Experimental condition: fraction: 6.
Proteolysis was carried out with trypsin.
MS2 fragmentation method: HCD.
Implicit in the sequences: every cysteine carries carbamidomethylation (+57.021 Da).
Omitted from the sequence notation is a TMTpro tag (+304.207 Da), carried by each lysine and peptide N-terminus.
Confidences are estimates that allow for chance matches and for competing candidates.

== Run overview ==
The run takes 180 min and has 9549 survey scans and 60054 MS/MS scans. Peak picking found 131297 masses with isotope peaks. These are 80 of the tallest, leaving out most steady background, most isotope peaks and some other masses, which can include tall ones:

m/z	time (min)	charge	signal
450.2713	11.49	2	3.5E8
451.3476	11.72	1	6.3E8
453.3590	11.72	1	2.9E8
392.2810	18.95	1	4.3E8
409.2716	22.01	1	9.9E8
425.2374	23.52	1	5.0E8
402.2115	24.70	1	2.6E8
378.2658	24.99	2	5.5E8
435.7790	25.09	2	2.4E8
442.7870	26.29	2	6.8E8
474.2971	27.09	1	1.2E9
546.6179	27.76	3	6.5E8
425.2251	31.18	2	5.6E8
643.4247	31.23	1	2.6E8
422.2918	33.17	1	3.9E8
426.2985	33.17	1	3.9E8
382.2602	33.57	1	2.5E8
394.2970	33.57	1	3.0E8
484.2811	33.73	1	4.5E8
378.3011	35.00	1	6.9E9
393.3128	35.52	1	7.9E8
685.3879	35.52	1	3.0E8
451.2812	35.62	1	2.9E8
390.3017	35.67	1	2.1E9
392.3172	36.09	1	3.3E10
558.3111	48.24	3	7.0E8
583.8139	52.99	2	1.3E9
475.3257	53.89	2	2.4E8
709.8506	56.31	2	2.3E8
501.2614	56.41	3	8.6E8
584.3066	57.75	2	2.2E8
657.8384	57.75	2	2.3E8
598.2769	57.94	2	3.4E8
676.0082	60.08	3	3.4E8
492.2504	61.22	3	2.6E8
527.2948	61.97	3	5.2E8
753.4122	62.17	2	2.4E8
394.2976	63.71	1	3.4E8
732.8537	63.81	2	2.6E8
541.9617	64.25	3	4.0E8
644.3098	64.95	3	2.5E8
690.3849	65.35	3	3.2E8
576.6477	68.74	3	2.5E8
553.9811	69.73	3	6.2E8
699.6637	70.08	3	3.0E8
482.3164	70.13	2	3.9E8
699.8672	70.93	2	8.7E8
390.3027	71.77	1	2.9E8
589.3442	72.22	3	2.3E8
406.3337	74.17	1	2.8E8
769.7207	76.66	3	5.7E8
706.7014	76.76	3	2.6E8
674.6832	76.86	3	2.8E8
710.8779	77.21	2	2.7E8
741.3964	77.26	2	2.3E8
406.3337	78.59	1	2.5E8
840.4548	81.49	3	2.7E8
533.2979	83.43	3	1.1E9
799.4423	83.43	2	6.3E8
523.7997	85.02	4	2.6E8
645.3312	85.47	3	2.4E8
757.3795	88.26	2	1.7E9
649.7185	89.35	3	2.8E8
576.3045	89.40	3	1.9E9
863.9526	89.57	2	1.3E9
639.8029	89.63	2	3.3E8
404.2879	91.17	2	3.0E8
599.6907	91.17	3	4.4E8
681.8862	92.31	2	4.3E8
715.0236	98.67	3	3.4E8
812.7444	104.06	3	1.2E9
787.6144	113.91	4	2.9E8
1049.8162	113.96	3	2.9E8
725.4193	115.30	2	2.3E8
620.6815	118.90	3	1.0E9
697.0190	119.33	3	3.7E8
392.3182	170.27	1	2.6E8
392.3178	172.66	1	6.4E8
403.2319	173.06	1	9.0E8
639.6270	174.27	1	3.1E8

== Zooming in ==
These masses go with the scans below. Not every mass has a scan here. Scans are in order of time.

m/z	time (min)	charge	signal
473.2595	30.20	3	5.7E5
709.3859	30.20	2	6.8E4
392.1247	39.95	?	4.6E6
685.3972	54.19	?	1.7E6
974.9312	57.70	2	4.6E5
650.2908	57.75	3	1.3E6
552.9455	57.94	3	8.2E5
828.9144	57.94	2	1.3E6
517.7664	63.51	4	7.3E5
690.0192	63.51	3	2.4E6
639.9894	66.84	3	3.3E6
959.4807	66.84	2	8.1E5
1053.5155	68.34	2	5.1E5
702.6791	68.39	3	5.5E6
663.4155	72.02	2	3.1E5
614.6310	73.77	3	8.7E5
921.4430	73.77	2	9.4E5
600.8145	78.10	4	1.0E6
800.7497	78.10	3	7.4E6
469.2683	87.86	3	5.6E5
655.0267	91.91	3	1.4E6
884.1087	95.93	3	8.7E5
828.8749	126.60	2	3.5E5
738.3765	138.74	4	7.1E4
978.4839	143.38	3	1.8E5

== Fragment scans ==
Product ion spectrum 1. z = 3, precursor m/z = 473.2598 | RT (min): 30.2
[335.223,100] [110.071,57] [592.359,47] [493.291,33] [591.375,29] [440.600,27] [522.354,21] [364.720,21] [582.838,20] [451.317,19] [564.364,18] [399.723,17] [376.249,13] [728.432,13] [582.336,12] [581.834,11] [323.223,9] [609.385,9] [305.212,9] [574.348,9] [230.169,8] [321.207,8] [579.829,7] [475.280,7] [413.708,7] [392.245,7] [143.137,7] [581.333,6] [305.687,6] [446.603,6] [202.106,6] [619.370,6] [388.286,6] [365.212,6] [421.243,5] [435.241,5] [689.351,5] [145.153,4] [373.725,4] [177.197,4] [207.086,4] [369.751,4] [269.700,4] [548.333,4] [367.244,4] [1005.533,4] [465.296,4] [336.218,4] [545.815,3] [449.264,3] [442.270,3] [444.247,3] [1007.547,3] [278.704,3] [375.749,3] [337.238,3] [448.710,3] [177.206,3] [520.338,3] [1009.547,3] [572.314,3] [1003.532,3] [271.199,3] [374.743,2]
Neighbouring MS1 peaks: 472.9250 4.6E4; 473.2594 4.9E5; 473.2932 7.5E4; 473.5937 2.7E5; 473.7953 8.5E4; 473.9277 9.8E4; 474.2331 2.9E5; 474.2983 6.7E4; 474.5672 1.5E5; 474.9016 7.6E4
Interpretation: STVHS[Phospho]AK (0.99)
Matched peaks:
451.317,y1
522.354,y2
689.351,y3
413.708,y4 2+
392.245,b1
493.291,b2
592.359,b3
365.212,b4 2+
448.710,b5 2+
591.375,y3-H3PO4
728.432,y4-H3PO4
364.720,y4-H3PO4 2+
475.280,b2-H2O
574.348,b3-H2O
399.723,b5-H3PO4 2+
435.241,b6-H3PO4 2+
465.296,a2
564.364,a3
440.600,p-H3PO4 3+
110.071,H immonium
305.212,tag ion

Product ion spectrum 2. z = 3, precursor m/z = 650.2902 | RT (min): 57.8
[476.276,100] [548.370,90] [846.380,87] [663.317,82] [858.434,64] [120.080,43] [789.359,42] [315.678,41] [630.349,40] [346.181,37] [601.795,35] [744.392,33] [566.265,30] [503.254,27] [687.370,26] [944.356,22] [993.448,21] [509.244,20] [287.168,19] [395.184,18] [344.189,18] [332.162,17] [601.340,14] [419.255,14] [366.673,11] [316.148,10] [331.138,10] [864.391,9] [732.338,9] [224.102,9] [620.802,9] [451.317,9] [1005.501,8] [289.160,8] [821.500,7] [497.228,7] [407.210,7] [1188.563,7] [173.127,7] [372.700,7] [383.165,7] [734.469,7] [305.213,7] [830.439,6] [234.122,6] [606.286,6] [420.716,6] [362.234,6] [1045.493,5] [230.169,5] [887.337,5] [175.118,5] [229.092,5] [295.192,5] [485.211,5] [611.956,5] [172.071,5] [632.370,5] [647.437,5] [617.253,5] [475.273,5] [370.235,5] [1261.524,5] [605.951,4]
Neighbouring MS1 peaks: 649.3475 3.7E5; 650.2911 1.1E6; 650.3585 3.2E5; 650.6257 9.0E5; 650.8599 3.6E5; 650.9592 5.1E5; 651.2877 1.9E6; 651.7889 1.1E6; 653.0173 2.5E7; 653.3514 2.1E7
Interpretation: GGGPGGGNFGGS[Phospho]PGYGGGR (0.99)
Matched peaks:
175.118,y1
289.160,y3
346.181,y4
509.244,y5
566.265,y6
663.317,y7
332.162,y7 2+
887.337,y9
944.356,y10
362.234,b1
419.255,b2
476.276,b3
630.349,b5
687.370,b6
744.392,b7
858.434,b8
1005.501,b9
732.338,y8-H3PO4
366.673,y8-H3PO4 2+
789.359,y9-H3PO4
395.184,y9-H3PO4 2+
846.380,y10-H3PO4
993.448,y11-H3PO4
497.228,y11-H3PO4 2+
1045.493,b10-NH3
1188.563,b12-H3PO4
830.439,a8
172.071,int. GN
229.092,int. GGN
383.165,int. PGGGN
120.080,F immonium
305.213,tag ion

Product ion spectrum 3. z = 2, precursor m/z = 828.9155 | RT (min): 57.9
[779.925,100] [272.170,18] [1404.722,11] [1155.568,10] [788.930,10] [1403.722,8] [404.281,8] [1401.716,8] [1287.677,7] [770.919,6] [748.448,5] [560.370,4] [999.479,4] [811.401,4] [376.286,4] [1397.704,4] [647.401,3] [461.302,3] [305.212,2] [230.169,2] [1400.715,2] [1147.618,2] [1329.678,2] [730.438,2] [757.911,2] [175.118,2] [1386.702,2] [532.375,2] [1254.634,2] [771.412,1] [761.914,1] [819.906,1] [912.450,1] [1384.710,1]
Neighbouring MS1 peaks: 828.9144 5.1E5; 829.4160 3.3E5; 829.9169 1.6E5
Interpretation: VGVSTPSSGAAS[Phospho]PR (0.95)
Matched peaks:
175.118,y1
272.170,y2
404.281,b1
461.302,b2
560.370,b3
647.401,b4
748.448,b5
1147.618,b10
811.401,y9-H3PO4
912.450,y10-H3PO4
999.479,y11-H3PO4
1155.568,y13-H3PO4
730.438,b5-H2O
1287.677,b12-H3PO4
376.286,a1
532.375,a3
779.925,p-H3PO4 2+
819.906,p-H2O 2+
305.212,tag ion

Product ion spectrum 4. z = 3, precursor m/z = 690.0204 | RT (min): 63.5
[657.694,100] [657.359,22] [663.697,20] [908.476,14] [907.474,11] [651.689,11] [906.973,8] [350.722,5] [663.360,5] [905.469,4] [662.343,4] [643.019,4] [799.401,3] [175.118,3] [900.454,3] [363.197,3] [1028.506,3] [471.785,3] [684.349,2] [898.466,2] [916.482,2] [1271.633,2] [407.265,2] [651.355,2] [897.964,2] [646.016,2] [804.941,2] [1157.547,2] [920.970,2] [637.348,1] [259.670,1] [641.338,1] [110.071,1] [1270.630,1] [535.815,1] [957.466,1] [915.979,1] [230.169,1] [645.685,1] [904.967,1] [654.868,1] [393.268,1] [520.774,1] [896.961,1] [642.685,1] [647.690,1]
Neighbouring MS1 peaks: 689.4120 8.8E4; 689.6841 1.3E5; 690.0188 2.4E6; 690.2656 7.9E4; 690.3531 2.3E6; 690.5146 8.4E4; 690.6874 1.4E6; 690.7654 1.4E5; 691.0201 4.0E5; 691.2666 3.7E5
Interpretation: GRLS[Phospho]LEQTHGLETSR (0.95)
Matched peaks:
175.118,y1
363.197,y3
662.343,y6
799.401,y7
900.454,y8
1028.506,y9
1157.547,y10
1270.630,y11
259.670,b2 2+
520.774,b6 2+
350.722,b4-H3PO4 2+
407.265,b5-H3PO4 2+
471.785,b6-H3PO4 2+
535.815,b7-H3PO4 2+
654.868,b9-H3PO4 2+
657.359,p-H3PO4 3+
684.349,p-NH3 3+
110.071,H immonium
1271.633,y11 iso1

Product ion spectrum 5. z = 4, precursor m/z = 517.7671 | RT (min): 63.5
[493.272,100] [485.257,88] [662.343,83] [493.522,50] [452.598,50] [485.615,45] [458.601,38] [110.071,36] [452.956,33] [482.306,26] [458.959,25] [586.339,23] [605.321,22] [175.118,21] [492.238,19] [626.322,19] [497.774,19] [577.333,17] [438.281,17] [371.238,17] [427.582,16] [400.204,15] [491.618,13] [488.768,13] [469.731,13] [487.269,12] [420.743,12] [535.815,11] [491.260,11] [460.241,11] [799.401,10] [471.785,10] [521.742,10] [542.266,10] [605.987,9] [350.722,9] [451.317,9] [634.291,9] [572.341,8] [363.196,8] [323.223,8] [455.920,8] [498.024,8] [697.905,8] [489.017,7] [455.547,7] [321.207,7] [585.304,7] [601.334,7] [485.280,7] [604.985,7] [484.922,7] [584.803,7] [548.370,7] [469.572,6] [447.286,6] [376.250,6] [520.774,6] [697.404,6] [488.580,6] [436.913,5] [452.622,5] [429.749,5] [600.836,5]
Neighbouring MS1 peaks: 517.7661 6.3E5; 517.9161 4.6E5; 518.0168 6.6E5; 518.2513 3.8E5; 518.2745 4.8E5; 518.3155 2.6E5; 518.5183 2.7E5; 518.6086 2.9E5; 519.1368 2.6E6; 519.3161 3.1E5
Same neutral mass as scan 4, at another charge and at about the same time. The peaks in common include that scan's b6 2+, y1, y3, y6 and y7.
Interpretation: GRLS[Phospho]LEQTHGLETSR (0.90)
Matched peaks:
175.118,y1
363.196,y3
492.238,y4
605.321,y5
662.343,y6
799.401,y7
400.204,y7 2+
520.774,b6 2+
584.803,b7 2+
469.572,b9 3+
488.580,b10 3+
350.722,b4-H3PO4 2+
471.785,b6-H3PO4 2+
535.815,b7-H3PO4 2+
586.339,b8-H3PO4 2+
626.322,b8-H2O 2+
493.272,p-H3PO4 4+
110.071,H immonium
493.522,p-H3PO4 4+ iso1
585.304,b7 2+ iso1

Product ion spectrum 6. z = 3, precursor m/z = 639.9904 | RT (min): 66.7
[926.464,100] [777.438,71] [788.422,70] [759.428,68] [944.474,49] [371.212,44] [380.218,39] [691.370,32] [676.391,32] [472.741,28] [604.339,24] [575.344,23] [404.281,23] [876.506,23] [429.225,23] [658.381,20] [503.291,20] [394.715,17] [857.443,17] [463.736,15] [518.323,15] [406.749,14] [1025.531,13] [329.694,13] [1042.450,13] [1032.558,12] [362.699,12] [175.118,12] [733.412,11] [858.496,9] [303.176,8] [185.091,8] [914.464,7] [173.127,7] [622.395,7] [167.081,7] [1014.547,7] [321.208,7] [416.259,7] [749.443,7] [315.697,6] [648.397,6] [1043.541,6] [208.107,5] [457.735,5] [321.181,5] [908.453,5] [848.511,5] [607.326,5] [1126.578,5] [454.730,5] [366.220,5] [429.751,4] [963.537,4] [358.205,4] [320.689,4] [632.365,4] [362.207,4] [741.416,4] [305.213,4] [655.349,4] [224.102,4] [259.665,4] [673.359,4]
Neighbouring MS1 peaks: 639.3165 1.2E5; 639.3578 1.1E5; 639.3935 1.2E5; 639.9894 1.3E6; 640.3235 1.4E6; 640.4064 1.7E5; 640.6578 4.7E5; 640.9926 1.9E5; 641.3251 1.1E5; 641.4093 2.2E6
Interpretation: VNGTTVSS[Phospho]PSTSLQR (0.99)
Matched peaks:
175.118,y1
303.176,y2
416.259,y3
503.291,y4
604.339,y5
691.370,y6
788.422,y7
394.715,y7 2+
1042.450,y9
404.281,b1
518.323,b2
575.344,b3
676.391,b4
777.438,b5
876.506,b6
963.537,b7
673.359,y6-H2O
857.443,y8-H3PO4
429.225,y8-H3PO4 2+
944.474,y9-H3PO4
472.741,y9-H3PO4 2+
1043.541,y10-H3PO4
658.381,b4-H2O
759.428,b5-H2O
858.496,b6-H2O
1032.558,b8-H3PO4
648.397,a4
749.443,a5
848.511,a6
607.326,p-H3PO4 3+
167.081,int. PS-H2O
185.091,int. PS
305.213,tag ion

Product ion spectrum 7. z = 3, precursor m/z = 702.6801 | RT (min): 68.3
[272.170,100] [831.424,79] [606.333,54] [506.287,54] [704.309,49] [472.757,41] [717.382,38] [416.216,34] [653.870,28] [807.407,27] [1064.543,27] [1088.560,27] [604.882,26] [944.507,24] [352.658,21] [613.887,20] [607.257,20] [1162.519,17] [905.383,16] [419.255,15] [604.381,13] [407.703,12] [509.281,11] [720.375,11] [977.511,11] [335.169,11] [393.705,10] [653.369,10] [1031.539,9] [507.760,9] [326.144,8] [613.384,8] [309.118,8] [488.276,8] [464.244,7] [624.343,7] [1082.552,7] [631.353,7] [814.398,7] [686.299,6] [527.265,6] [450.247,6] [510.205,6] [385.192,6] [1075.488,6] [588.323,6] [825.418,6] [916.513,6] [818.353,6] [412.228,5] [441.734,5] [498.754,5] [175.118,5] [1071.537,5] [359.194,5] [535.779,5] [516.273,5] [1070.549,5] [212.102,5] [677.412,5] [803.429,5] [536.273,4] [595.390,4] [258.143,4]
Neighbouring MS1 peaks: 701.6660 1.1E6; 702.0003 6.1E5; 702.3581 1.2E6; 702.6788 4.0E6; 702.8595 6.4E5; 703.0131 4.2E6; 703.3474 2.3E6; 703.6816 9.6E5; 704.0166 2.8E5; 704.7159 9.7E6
Interpretation: NSPNNISGISNPPGT[Phospho]PR (0.98)
Matched peaks:
175.118,y1
272.170,y2
510.205,y4
607.257,y5
704.309,y6
352.658,y6 2+
818.353,y7
905.383,y8
1075.488,y10
1162.519,y11
419.255,b1
506.287,b2
717.382,b4
831.424,b5
944.507,b6
1031.539,b7
1088.560,b8
412.228,y4-H3PO4
509.281,y5-H3PO4
606.333,y6-H3PO4
686.299,y6-H2O
720.375,y7-H3PO4
807.407,y8-H3PO4
977.511,y10-H3PO4
1064.543,y11-H3PO4
488.276,b2-H2O
814.398,b5-NH3
1070.549,b8-H2O
1071.537,b8-NH3
803.429,a5
916.513,a6
212.102,int. PN
258.143,int. ISG
326.144,int. PNN

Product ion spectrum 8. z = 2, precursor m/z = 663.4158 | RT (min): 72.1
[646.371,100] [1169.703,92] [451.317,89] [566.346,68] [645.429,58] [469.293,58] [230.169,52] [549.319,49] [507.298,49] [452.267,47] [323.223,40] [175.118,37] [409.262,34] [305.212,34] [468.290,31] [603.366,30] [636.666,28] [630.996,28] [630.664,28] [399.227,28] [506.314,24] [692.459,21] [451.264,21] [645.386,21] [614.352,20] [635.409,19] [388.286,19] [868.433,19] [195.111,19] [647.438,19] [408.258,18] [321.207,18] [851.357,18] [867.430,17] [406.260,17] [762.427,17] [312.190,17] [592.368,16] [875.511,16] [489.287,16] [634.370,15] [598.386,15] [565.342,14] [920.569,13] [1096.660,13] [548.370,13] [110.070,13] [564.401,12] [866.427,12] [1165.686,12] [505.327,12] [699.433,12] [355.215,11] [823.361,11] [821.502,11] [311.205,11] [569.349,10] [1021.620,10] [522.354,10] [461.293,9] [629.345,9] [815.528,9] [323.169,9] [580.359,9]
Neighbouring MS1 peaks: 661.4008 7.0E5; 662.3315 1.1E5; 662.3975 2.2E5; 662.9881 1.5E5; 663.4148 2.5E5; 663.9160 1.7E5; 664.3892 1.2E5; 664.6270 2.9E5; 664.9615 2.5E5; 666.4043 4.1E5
Interpretation: TVEGALK (0.90)
Matched peaks:
451.317,y1
564.401,y2
692.459,y4
821.502,y5
920.569,y6
406.260,b1
505.327,b2
634.370,b3
762.427,b5
875.511,b6
305.212,tag ion

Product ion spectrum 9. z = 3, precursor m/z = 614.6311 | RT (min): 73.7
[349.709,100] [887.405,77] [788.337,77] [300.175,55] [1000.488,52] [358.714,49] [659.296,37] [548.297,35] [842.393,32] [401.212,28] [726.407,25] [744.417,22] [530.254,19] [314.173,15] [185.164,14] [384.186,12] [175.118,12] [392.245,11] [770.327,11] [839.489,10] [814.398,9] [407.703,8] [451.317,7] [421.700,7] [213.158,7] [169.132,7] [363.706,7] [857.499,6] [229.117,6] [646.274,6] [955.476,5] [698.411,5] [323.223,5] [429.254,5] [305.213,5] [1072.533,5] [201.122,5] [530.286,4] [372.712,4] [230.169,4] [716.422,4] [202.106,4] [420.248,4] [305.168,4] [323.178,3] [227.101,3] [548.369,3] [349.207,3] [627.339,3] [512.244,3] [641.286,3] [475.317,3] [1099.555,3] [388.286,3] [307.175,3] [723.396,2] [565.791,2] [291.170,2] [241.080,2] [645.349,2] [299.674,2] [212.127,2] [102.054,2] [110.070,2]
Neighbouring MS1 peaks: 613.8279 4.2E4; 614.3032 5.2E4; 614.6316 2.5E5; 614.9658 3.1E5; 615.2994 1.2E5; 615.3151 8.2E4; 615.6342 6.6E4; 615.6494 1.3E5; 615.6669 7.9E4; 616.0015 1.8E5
Interpretation: SSS[Phospho]PVLVEEEPER (0.65) or SS[Phospho]SPVLVEEEPER (0.35)
The doubt is over which residue is modified.
Matched peaks for the first candidate:
175.118,y1
401.212,y3
530.254,y4
659.296,y5
788.337,y6
887.405,y7
1000.488,y8
1099.555,y9
392.245,b1
646.274,b3
842.393,b5
955.476,b6
384.186,y3-NH3
512.244,y4-H2O
641.286,y5-H2O
770.327,y6-H2O
548.297,b3-H3PO4
645.349,b4-H3PO4
744.417,b5-H3PO4
857.499,b6-H3PO4
814.398,a5
185.164,int. VL-CO
201.122,int. VE-CO
213.158,int. VL
227.101,int. EP
229.117,int. VE
102.054,E immonium
305.213,tag ion

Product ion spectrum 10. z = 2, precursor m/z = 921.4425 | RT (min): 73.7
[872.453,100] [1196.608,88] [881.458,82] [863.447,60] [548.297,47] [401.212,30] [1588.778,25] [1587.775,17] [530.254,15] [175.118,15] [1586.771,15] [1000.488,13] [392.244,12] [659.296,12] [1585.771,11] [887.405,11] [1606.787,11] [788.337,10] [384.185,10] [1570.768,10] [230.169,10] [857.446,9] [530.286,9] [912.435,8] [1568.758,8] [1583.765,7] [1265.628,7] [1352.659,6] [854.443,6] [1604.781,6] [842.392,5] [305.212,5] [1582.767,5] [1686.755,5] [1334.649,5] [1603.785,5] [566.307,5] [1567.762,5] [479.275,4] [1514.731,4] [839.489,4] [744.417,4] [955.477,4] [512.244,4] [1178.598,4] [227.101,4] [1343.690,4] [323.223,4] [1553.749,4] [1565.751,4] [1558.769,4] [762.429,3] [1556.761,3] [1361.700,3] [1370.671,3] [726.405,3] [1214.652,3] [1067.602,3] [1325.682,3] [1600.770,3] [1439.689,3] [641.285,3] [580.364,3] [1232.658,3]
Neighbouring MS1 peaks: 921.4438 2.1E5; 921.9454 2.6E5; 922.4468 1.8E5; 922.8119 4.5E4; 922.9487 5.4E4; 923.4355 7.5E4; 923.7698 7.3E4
Interpretation: SSS[Phospho]PVLVEEEPER (0.99)
Matched peaks:
175.118,y1
401.212,y3
530.254,y4
659.296,y5
788.337,y6
887.405,y7
1000.488,y8
1196.608,y10
392.244,b1
479.275,b2
842.392,b5
955.477,b6
384.185,y3-NH3
512.244,y4-H2O
641.285,y5-H2O
1178.598,y10-H2O
1265.628,y11-H3PO4
1352.659,y12-H3PO4
548.297,b3-H3PO4
744.417,b5-H3PO4
1214.652,b9-H3PO4
1343.690,b10-H3PO4
872.453,p-H3PO4 2+
912.435,p-H2O 2+
227.101,int. EP
305.212,tag ion

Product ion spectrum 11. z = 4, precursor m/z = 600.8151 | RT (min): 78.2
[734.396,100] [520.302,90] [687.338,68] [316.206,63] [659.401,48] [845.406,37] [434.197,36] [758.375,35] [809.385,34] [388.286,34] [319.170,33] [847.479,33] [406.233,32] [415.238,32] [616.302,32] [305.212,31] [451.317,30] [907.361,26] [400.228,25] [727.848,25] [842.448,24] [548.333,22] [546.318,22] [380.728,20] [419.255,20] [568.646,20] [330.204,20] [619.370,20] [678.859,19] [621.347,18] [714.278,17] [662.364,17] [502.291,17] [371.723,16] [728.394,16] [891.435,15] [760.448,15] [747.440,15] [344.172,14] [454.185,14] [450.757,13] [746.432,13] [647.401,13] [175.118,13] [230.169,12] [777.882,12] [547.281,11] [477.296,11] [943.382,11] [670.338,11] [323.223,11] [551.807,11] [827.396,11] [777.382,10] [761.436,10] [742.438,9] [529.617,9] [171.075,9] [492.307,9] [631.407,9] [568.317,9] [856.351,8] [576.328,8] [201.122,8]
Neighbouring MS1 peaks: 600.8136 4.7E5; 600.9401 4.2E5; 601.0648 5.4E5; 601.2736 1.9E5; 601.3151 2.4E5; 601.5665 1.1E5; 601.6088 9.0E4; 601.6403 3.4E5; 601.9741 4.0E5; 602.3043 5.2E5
Interpretation: NTVDIVDKPENS[Phospho]PQR (0.98)
Matched peaks:
175.118,y1
400.228,y3
907.361,y7
454.185,y7 2+
670.338,y8 2+
727.848,y9 2+
777.382,y10 2+
891.435,y12 2+
419.255,b1
520.302,b2
619.370,b3
734.396,b4
847.479,b5
747.440,b8 2+
809.385,y7-H3PO4
621.347,y8-H3PO4 2+
678.859,y9-H3PO4 2+
728.394,y10-H3PO4 2+
842.448,y12-H3PO4 2+
502.291,b2-H2O
492.307,a2
647.401,int. VDK
659.401,int. KPE
305.212,tag ion
777.882,y10 2+ iso1

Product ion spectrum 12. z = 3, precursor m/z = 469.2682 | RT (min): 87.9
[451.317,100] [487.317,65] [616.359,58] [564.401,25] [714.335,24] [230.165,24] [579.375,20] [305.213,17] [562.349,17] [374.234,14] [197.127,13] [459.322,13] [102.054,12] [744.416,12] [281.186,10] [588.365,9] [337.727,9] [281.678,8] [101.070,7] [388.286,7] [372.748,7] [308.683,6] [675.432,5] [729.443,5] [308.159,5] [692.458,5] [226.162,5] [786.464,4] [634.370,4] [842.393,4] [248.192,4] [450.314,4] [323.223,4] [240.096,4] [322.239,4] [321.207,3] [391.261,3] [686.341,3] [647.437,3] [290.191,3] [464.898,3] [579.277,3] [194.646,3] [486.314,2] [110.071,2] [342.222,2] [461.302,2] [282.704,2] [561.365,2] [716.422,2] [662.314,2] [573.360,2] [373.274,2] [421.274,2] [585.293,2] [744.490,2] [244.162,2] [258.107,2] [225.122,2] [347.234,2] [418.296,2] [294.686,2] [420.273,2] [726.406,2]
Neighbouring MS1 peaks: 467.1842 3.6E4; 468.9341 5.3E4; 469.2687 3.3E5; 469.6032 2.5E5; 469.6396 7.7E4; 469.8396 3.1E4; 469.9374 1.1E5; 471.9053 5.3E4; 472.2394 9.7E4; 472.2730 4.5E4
Interpretation: S[Phospho]LEAGIK (0.55)
Matched peaks:
451.317,y1
226.162,y1 2+
564.401,y2
282.704,y2 2+
692.458,y4
585.293,b2
714.335,b3
842.393,b5
675.432,y4-NH3
487.317,b2-H3PO4
616.359,b3-H3PO4
744.416,b5-H3PO4
686.341,a3
240.096,int. EAG-H2O
258.107,int. EAG
102.054,E immonium
305.213,tag ion

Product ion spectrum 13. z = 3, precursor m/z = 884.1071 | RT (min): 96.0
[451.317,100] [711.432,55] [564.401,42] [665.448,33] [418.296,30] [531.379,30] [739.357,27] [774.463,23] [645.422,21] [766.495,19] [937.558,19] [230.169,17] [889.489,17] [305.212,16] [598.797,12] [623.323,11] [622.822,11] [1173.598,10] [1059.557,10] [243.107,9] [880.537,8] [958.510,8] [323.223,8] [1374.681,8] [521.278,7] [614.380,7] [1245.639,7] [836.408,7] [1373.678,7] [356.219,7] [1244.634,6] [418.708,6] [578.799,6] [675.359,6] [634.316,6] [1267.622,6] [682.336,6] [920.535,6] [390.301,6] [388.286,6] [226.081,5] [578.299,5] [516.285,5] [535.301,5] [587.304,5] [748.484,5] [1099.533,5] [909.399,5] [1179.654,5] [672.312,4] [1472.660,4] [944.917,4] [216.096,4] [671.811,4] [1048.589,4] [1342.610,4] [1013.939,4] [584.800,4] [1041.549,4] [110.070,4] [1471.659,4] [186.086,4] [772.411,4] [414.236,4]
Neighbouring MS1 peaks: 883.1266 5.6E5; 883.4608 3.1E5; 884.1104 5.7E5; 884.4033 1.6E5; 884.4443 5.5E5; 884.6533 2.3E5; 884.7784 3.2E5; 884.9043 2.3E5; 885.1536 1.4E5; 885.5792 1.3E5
Interpretation: LINEDS[Phospho]TNAENQGNTTLK (0.80) or LINEDST[Phospho]NAENQGNTTLK (0.20)
The doubt is over which residue is modified.
Matched peaks for the first candidate:
451.317,y1
564.401,y2
665.448,y3
766.495,y4
880.537,y5
937.558,y6
1179.654,y8
418.296,b1
531.379,b2
645.422,b3
774.463,b4
889.489,b5
1342.610,b9
1471.659,b10
748.484,y4-H2O
920.535,y6-NH3
1048.589,y7-NH3
958.510,b6-H3PO4
1059.557,b7-H3PO4
1173.598,b8-H3PO4
1244.634,b9-H3PO4
1373.678,b10-H3PO4
390.301,a1
186.086,int. NA
216.096,int. TN
243.107,int. NQ
305.212,tag ion
1245.639,b9-H3PO4 iso1
1374.681,b10-H3PO4 iso1
1472.660,b10 iso1

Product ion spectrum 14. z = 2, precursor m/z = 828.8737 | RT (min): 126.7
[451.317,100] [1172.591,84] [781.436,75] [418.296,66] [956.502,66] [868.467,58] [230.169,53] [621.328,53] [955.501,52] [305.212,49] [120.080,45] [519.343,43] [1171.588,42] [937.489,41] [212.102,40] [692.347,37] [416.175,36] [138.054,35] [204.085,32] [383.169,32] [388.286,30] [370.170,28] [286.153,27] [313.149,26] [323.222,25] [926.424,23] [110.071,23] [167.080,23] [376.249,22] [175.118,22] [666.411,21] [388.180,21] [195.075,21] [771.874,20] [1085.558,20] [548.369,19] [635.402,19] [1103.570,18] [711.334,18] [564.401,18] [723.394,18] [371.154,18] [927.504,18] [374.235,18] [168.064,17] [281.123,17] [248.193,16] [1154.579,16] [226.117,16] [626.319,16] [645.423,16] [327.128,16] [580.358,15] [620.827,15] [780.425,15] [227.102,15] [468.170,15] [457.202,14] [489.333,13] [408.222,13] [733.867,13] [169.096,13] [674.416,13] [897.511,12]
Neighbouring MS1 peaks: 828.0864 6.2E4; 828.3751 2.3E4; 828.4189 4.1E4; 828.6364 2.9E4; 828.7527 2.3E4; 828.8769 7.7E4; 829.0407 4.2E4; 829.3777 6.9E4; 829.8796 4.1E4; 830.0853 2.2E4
Interpretation: LTFDSSFS[Phospho]PNTG (0.99)
Matched peaks:
388.180,y4
418.296,b1
519.343,b2
666.411,b3
781.436,b4
868.467,b5
955.501,b6
370.170,y4-H2O
371.154,y4-NH3
457.202,y5-H3PO4
937.489,b6-H2O
1171.588,b8-H3PO4
927.504,a6
313.149,int. PNT
120.080,F immonium
305.212,tag ion

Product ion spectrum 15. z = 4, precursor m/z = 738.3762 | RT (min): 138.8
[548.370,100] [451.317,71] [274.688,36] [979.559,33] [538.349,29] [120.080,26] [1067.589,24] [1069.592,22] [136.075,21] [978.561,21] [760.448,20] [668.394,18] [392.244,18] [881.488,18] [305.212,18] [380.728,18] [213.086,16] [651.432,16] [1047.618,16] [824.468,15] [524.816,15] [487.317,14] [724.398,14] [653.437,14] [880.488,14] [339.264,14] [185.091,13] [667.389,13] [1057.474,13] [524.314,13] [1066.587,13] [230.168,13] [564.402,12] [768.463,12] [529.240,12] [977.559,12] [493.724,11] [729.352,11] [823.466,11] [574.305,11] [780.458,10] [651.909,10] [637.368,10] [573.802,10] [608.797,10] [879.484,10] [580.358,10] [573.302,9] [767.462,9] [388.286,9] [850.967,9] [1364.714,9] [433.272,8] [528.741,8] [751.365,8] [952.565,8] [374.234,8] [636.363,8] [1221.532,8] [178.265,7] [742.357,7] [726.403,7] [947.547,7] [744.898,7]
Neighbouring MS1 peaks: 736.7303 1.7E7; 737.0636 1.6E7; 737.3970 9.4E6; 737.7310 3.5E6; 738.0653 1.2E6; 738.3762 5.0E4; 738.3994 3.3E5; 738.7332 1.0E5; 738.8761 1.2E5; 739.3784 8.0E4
Interpretation: SLPS[Phospho]YLNGVM[Oxidation]PPTQSFAPDPK (0.45) or S[Phospho]LPSYLNGVM[Oxidation]PPTQSFAPDPK (0.35)
The doubt is over which residue is modified.
Matched peaks for the first candidate:
451.317,y1
548.370,y2
274.688,y2 2+
760.448,y4
380.728,y4 2+
978.561,y6
744.898,y11 2+
392.244,b1
487.317,b2-H2O
751.365,b4-H2O
947.547,b6-H3PO4
1364.714,b10-H3PO4
120.080,F immonium
136.075,Y immonium
305.212,tag ion

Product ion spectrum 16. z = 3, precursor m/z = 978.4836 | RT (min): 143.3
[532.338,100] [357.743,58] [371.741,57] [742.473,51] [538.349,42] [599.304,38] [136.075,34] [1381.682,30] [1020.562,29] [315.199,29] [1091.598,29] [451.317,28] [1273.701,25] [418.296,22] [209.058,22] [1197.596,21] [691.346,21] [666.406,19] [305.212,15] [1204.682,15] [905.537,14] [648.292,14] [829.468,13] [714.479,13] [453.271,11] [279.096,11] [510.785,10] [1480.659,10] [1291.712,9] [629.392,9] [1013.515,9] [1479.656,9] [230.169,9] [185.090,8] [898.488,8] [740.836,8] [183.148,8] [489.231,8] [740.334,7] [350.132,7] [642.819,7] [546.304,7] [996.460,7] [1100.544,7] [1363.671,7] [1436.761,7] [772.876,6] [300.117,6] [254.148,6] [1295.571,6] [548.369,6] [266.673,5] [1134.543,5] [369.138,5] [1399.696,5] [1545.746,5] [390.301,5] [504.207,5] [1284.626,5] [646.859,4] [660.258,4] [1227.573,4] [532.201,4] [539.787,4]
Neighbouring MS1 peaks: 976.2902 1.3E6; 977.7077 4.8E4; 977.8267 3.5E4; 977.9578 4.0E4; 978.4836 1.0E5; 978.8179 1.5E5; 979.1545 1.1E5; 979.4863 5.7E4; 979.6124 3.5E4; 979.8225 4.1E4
Interpretation: INPIYDALSYPSPSDS[Phospho]YQSK (0.98)
Matched peaks:
451.317,y1
538.349,y2
666.406,y3
829.468,y4
996.460,y5
1295.571,y8
648.292,y8 2+
1479.656,y10
740.334,y10 2+
418.296,b1
532.338,b2
629.392,b3
742.473,b4
905.537,b5
1020.562,b6
1091.598,b7
1204.682,b8
1291.712,b9
898.488,y5-H3PO4
1013.515,y6-H3PO4
1100.544,y7-H3PO4
1197.596,y8-H3PO4
599.304,y8-H3PO4 2+
1284.626,y9-H3PO4
642.819,y9-H3PO4 2+
1381.682,y10-H3PO4
691.346,y10-H3PO4 2+
772.876,y11-H3PO4 2+
1273.701,b9-H2O
1436.761,b10-H2O
390.301,a1
714.479,a4
185.090,int. PS
279.096,int. YD
300.117,int. PSD
350.132,int. YDA
489.231,int. PIYD
136.075,Y immonium
305.212,tag ion
740.836,y10 2+ iso1
1480.659,y10 iso1

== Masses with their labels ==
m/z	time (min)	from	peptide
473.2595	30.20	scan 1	STVHS[Phospho]AK
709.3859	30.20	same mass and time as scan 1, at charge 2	STVHS[Phospho]AK
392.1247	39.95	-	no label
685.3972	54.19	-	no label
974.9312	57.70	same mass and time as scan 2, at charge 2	GGGPGGGNFGGS[Phospho]PGYGGGR
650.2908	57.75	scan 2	GGGPGGGNFGGS[Phospho]PGYGGGR
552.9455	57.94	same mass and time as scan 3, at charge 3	VGVSTPSSGAAS[Phospho]PR
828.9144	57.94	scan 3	VGVSTPSSGAAS[Phospho]PR
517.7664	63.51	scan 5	GRLS[Phospho]LEQTHGLETSR
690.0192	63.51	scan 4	GRLS[Phospho]LEQTHGLETSR
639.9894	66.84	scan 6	VNGTTVSS[Phospho]PSTSLQR
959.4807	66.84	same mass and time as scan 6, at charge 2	VNGTTVSS[Phospho]PSTSLQR
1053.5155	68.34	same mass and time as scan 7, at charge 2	NSPNNISGISNPPGT[Phospho]PR
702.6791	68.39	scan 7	NSPNNISGISNPPGT[Phospho]PR
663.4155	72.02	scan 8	TVEGALK
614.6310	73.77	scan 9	SSS[Phospho]PVLVEEEPER (site uncertain)
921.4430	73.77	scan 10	SSS[Phospho]PVLVEEEPER
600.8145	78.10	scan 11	NTVDIVDKPENS[Phospho]PQR
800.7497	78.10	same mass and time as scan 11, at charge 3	NTVDIVDKPENS[Phospho]PQR
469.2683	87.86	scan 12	S[Phospho]LEAGIK (uncertain)
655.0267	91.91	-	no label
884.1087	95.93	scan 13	LINEDS[Phospho]TNAENQGNTTLK (site uncertain)
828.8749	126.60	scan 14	LTFDSSFS[Phospho]PNTG
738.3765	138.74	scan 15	SLPS[Phospho]YLNGVM[Oxidation]PPTQSFAPDPK (only a guess)
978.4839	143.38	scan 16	INPIYDALSYPSPSDS[Phospho]YQSK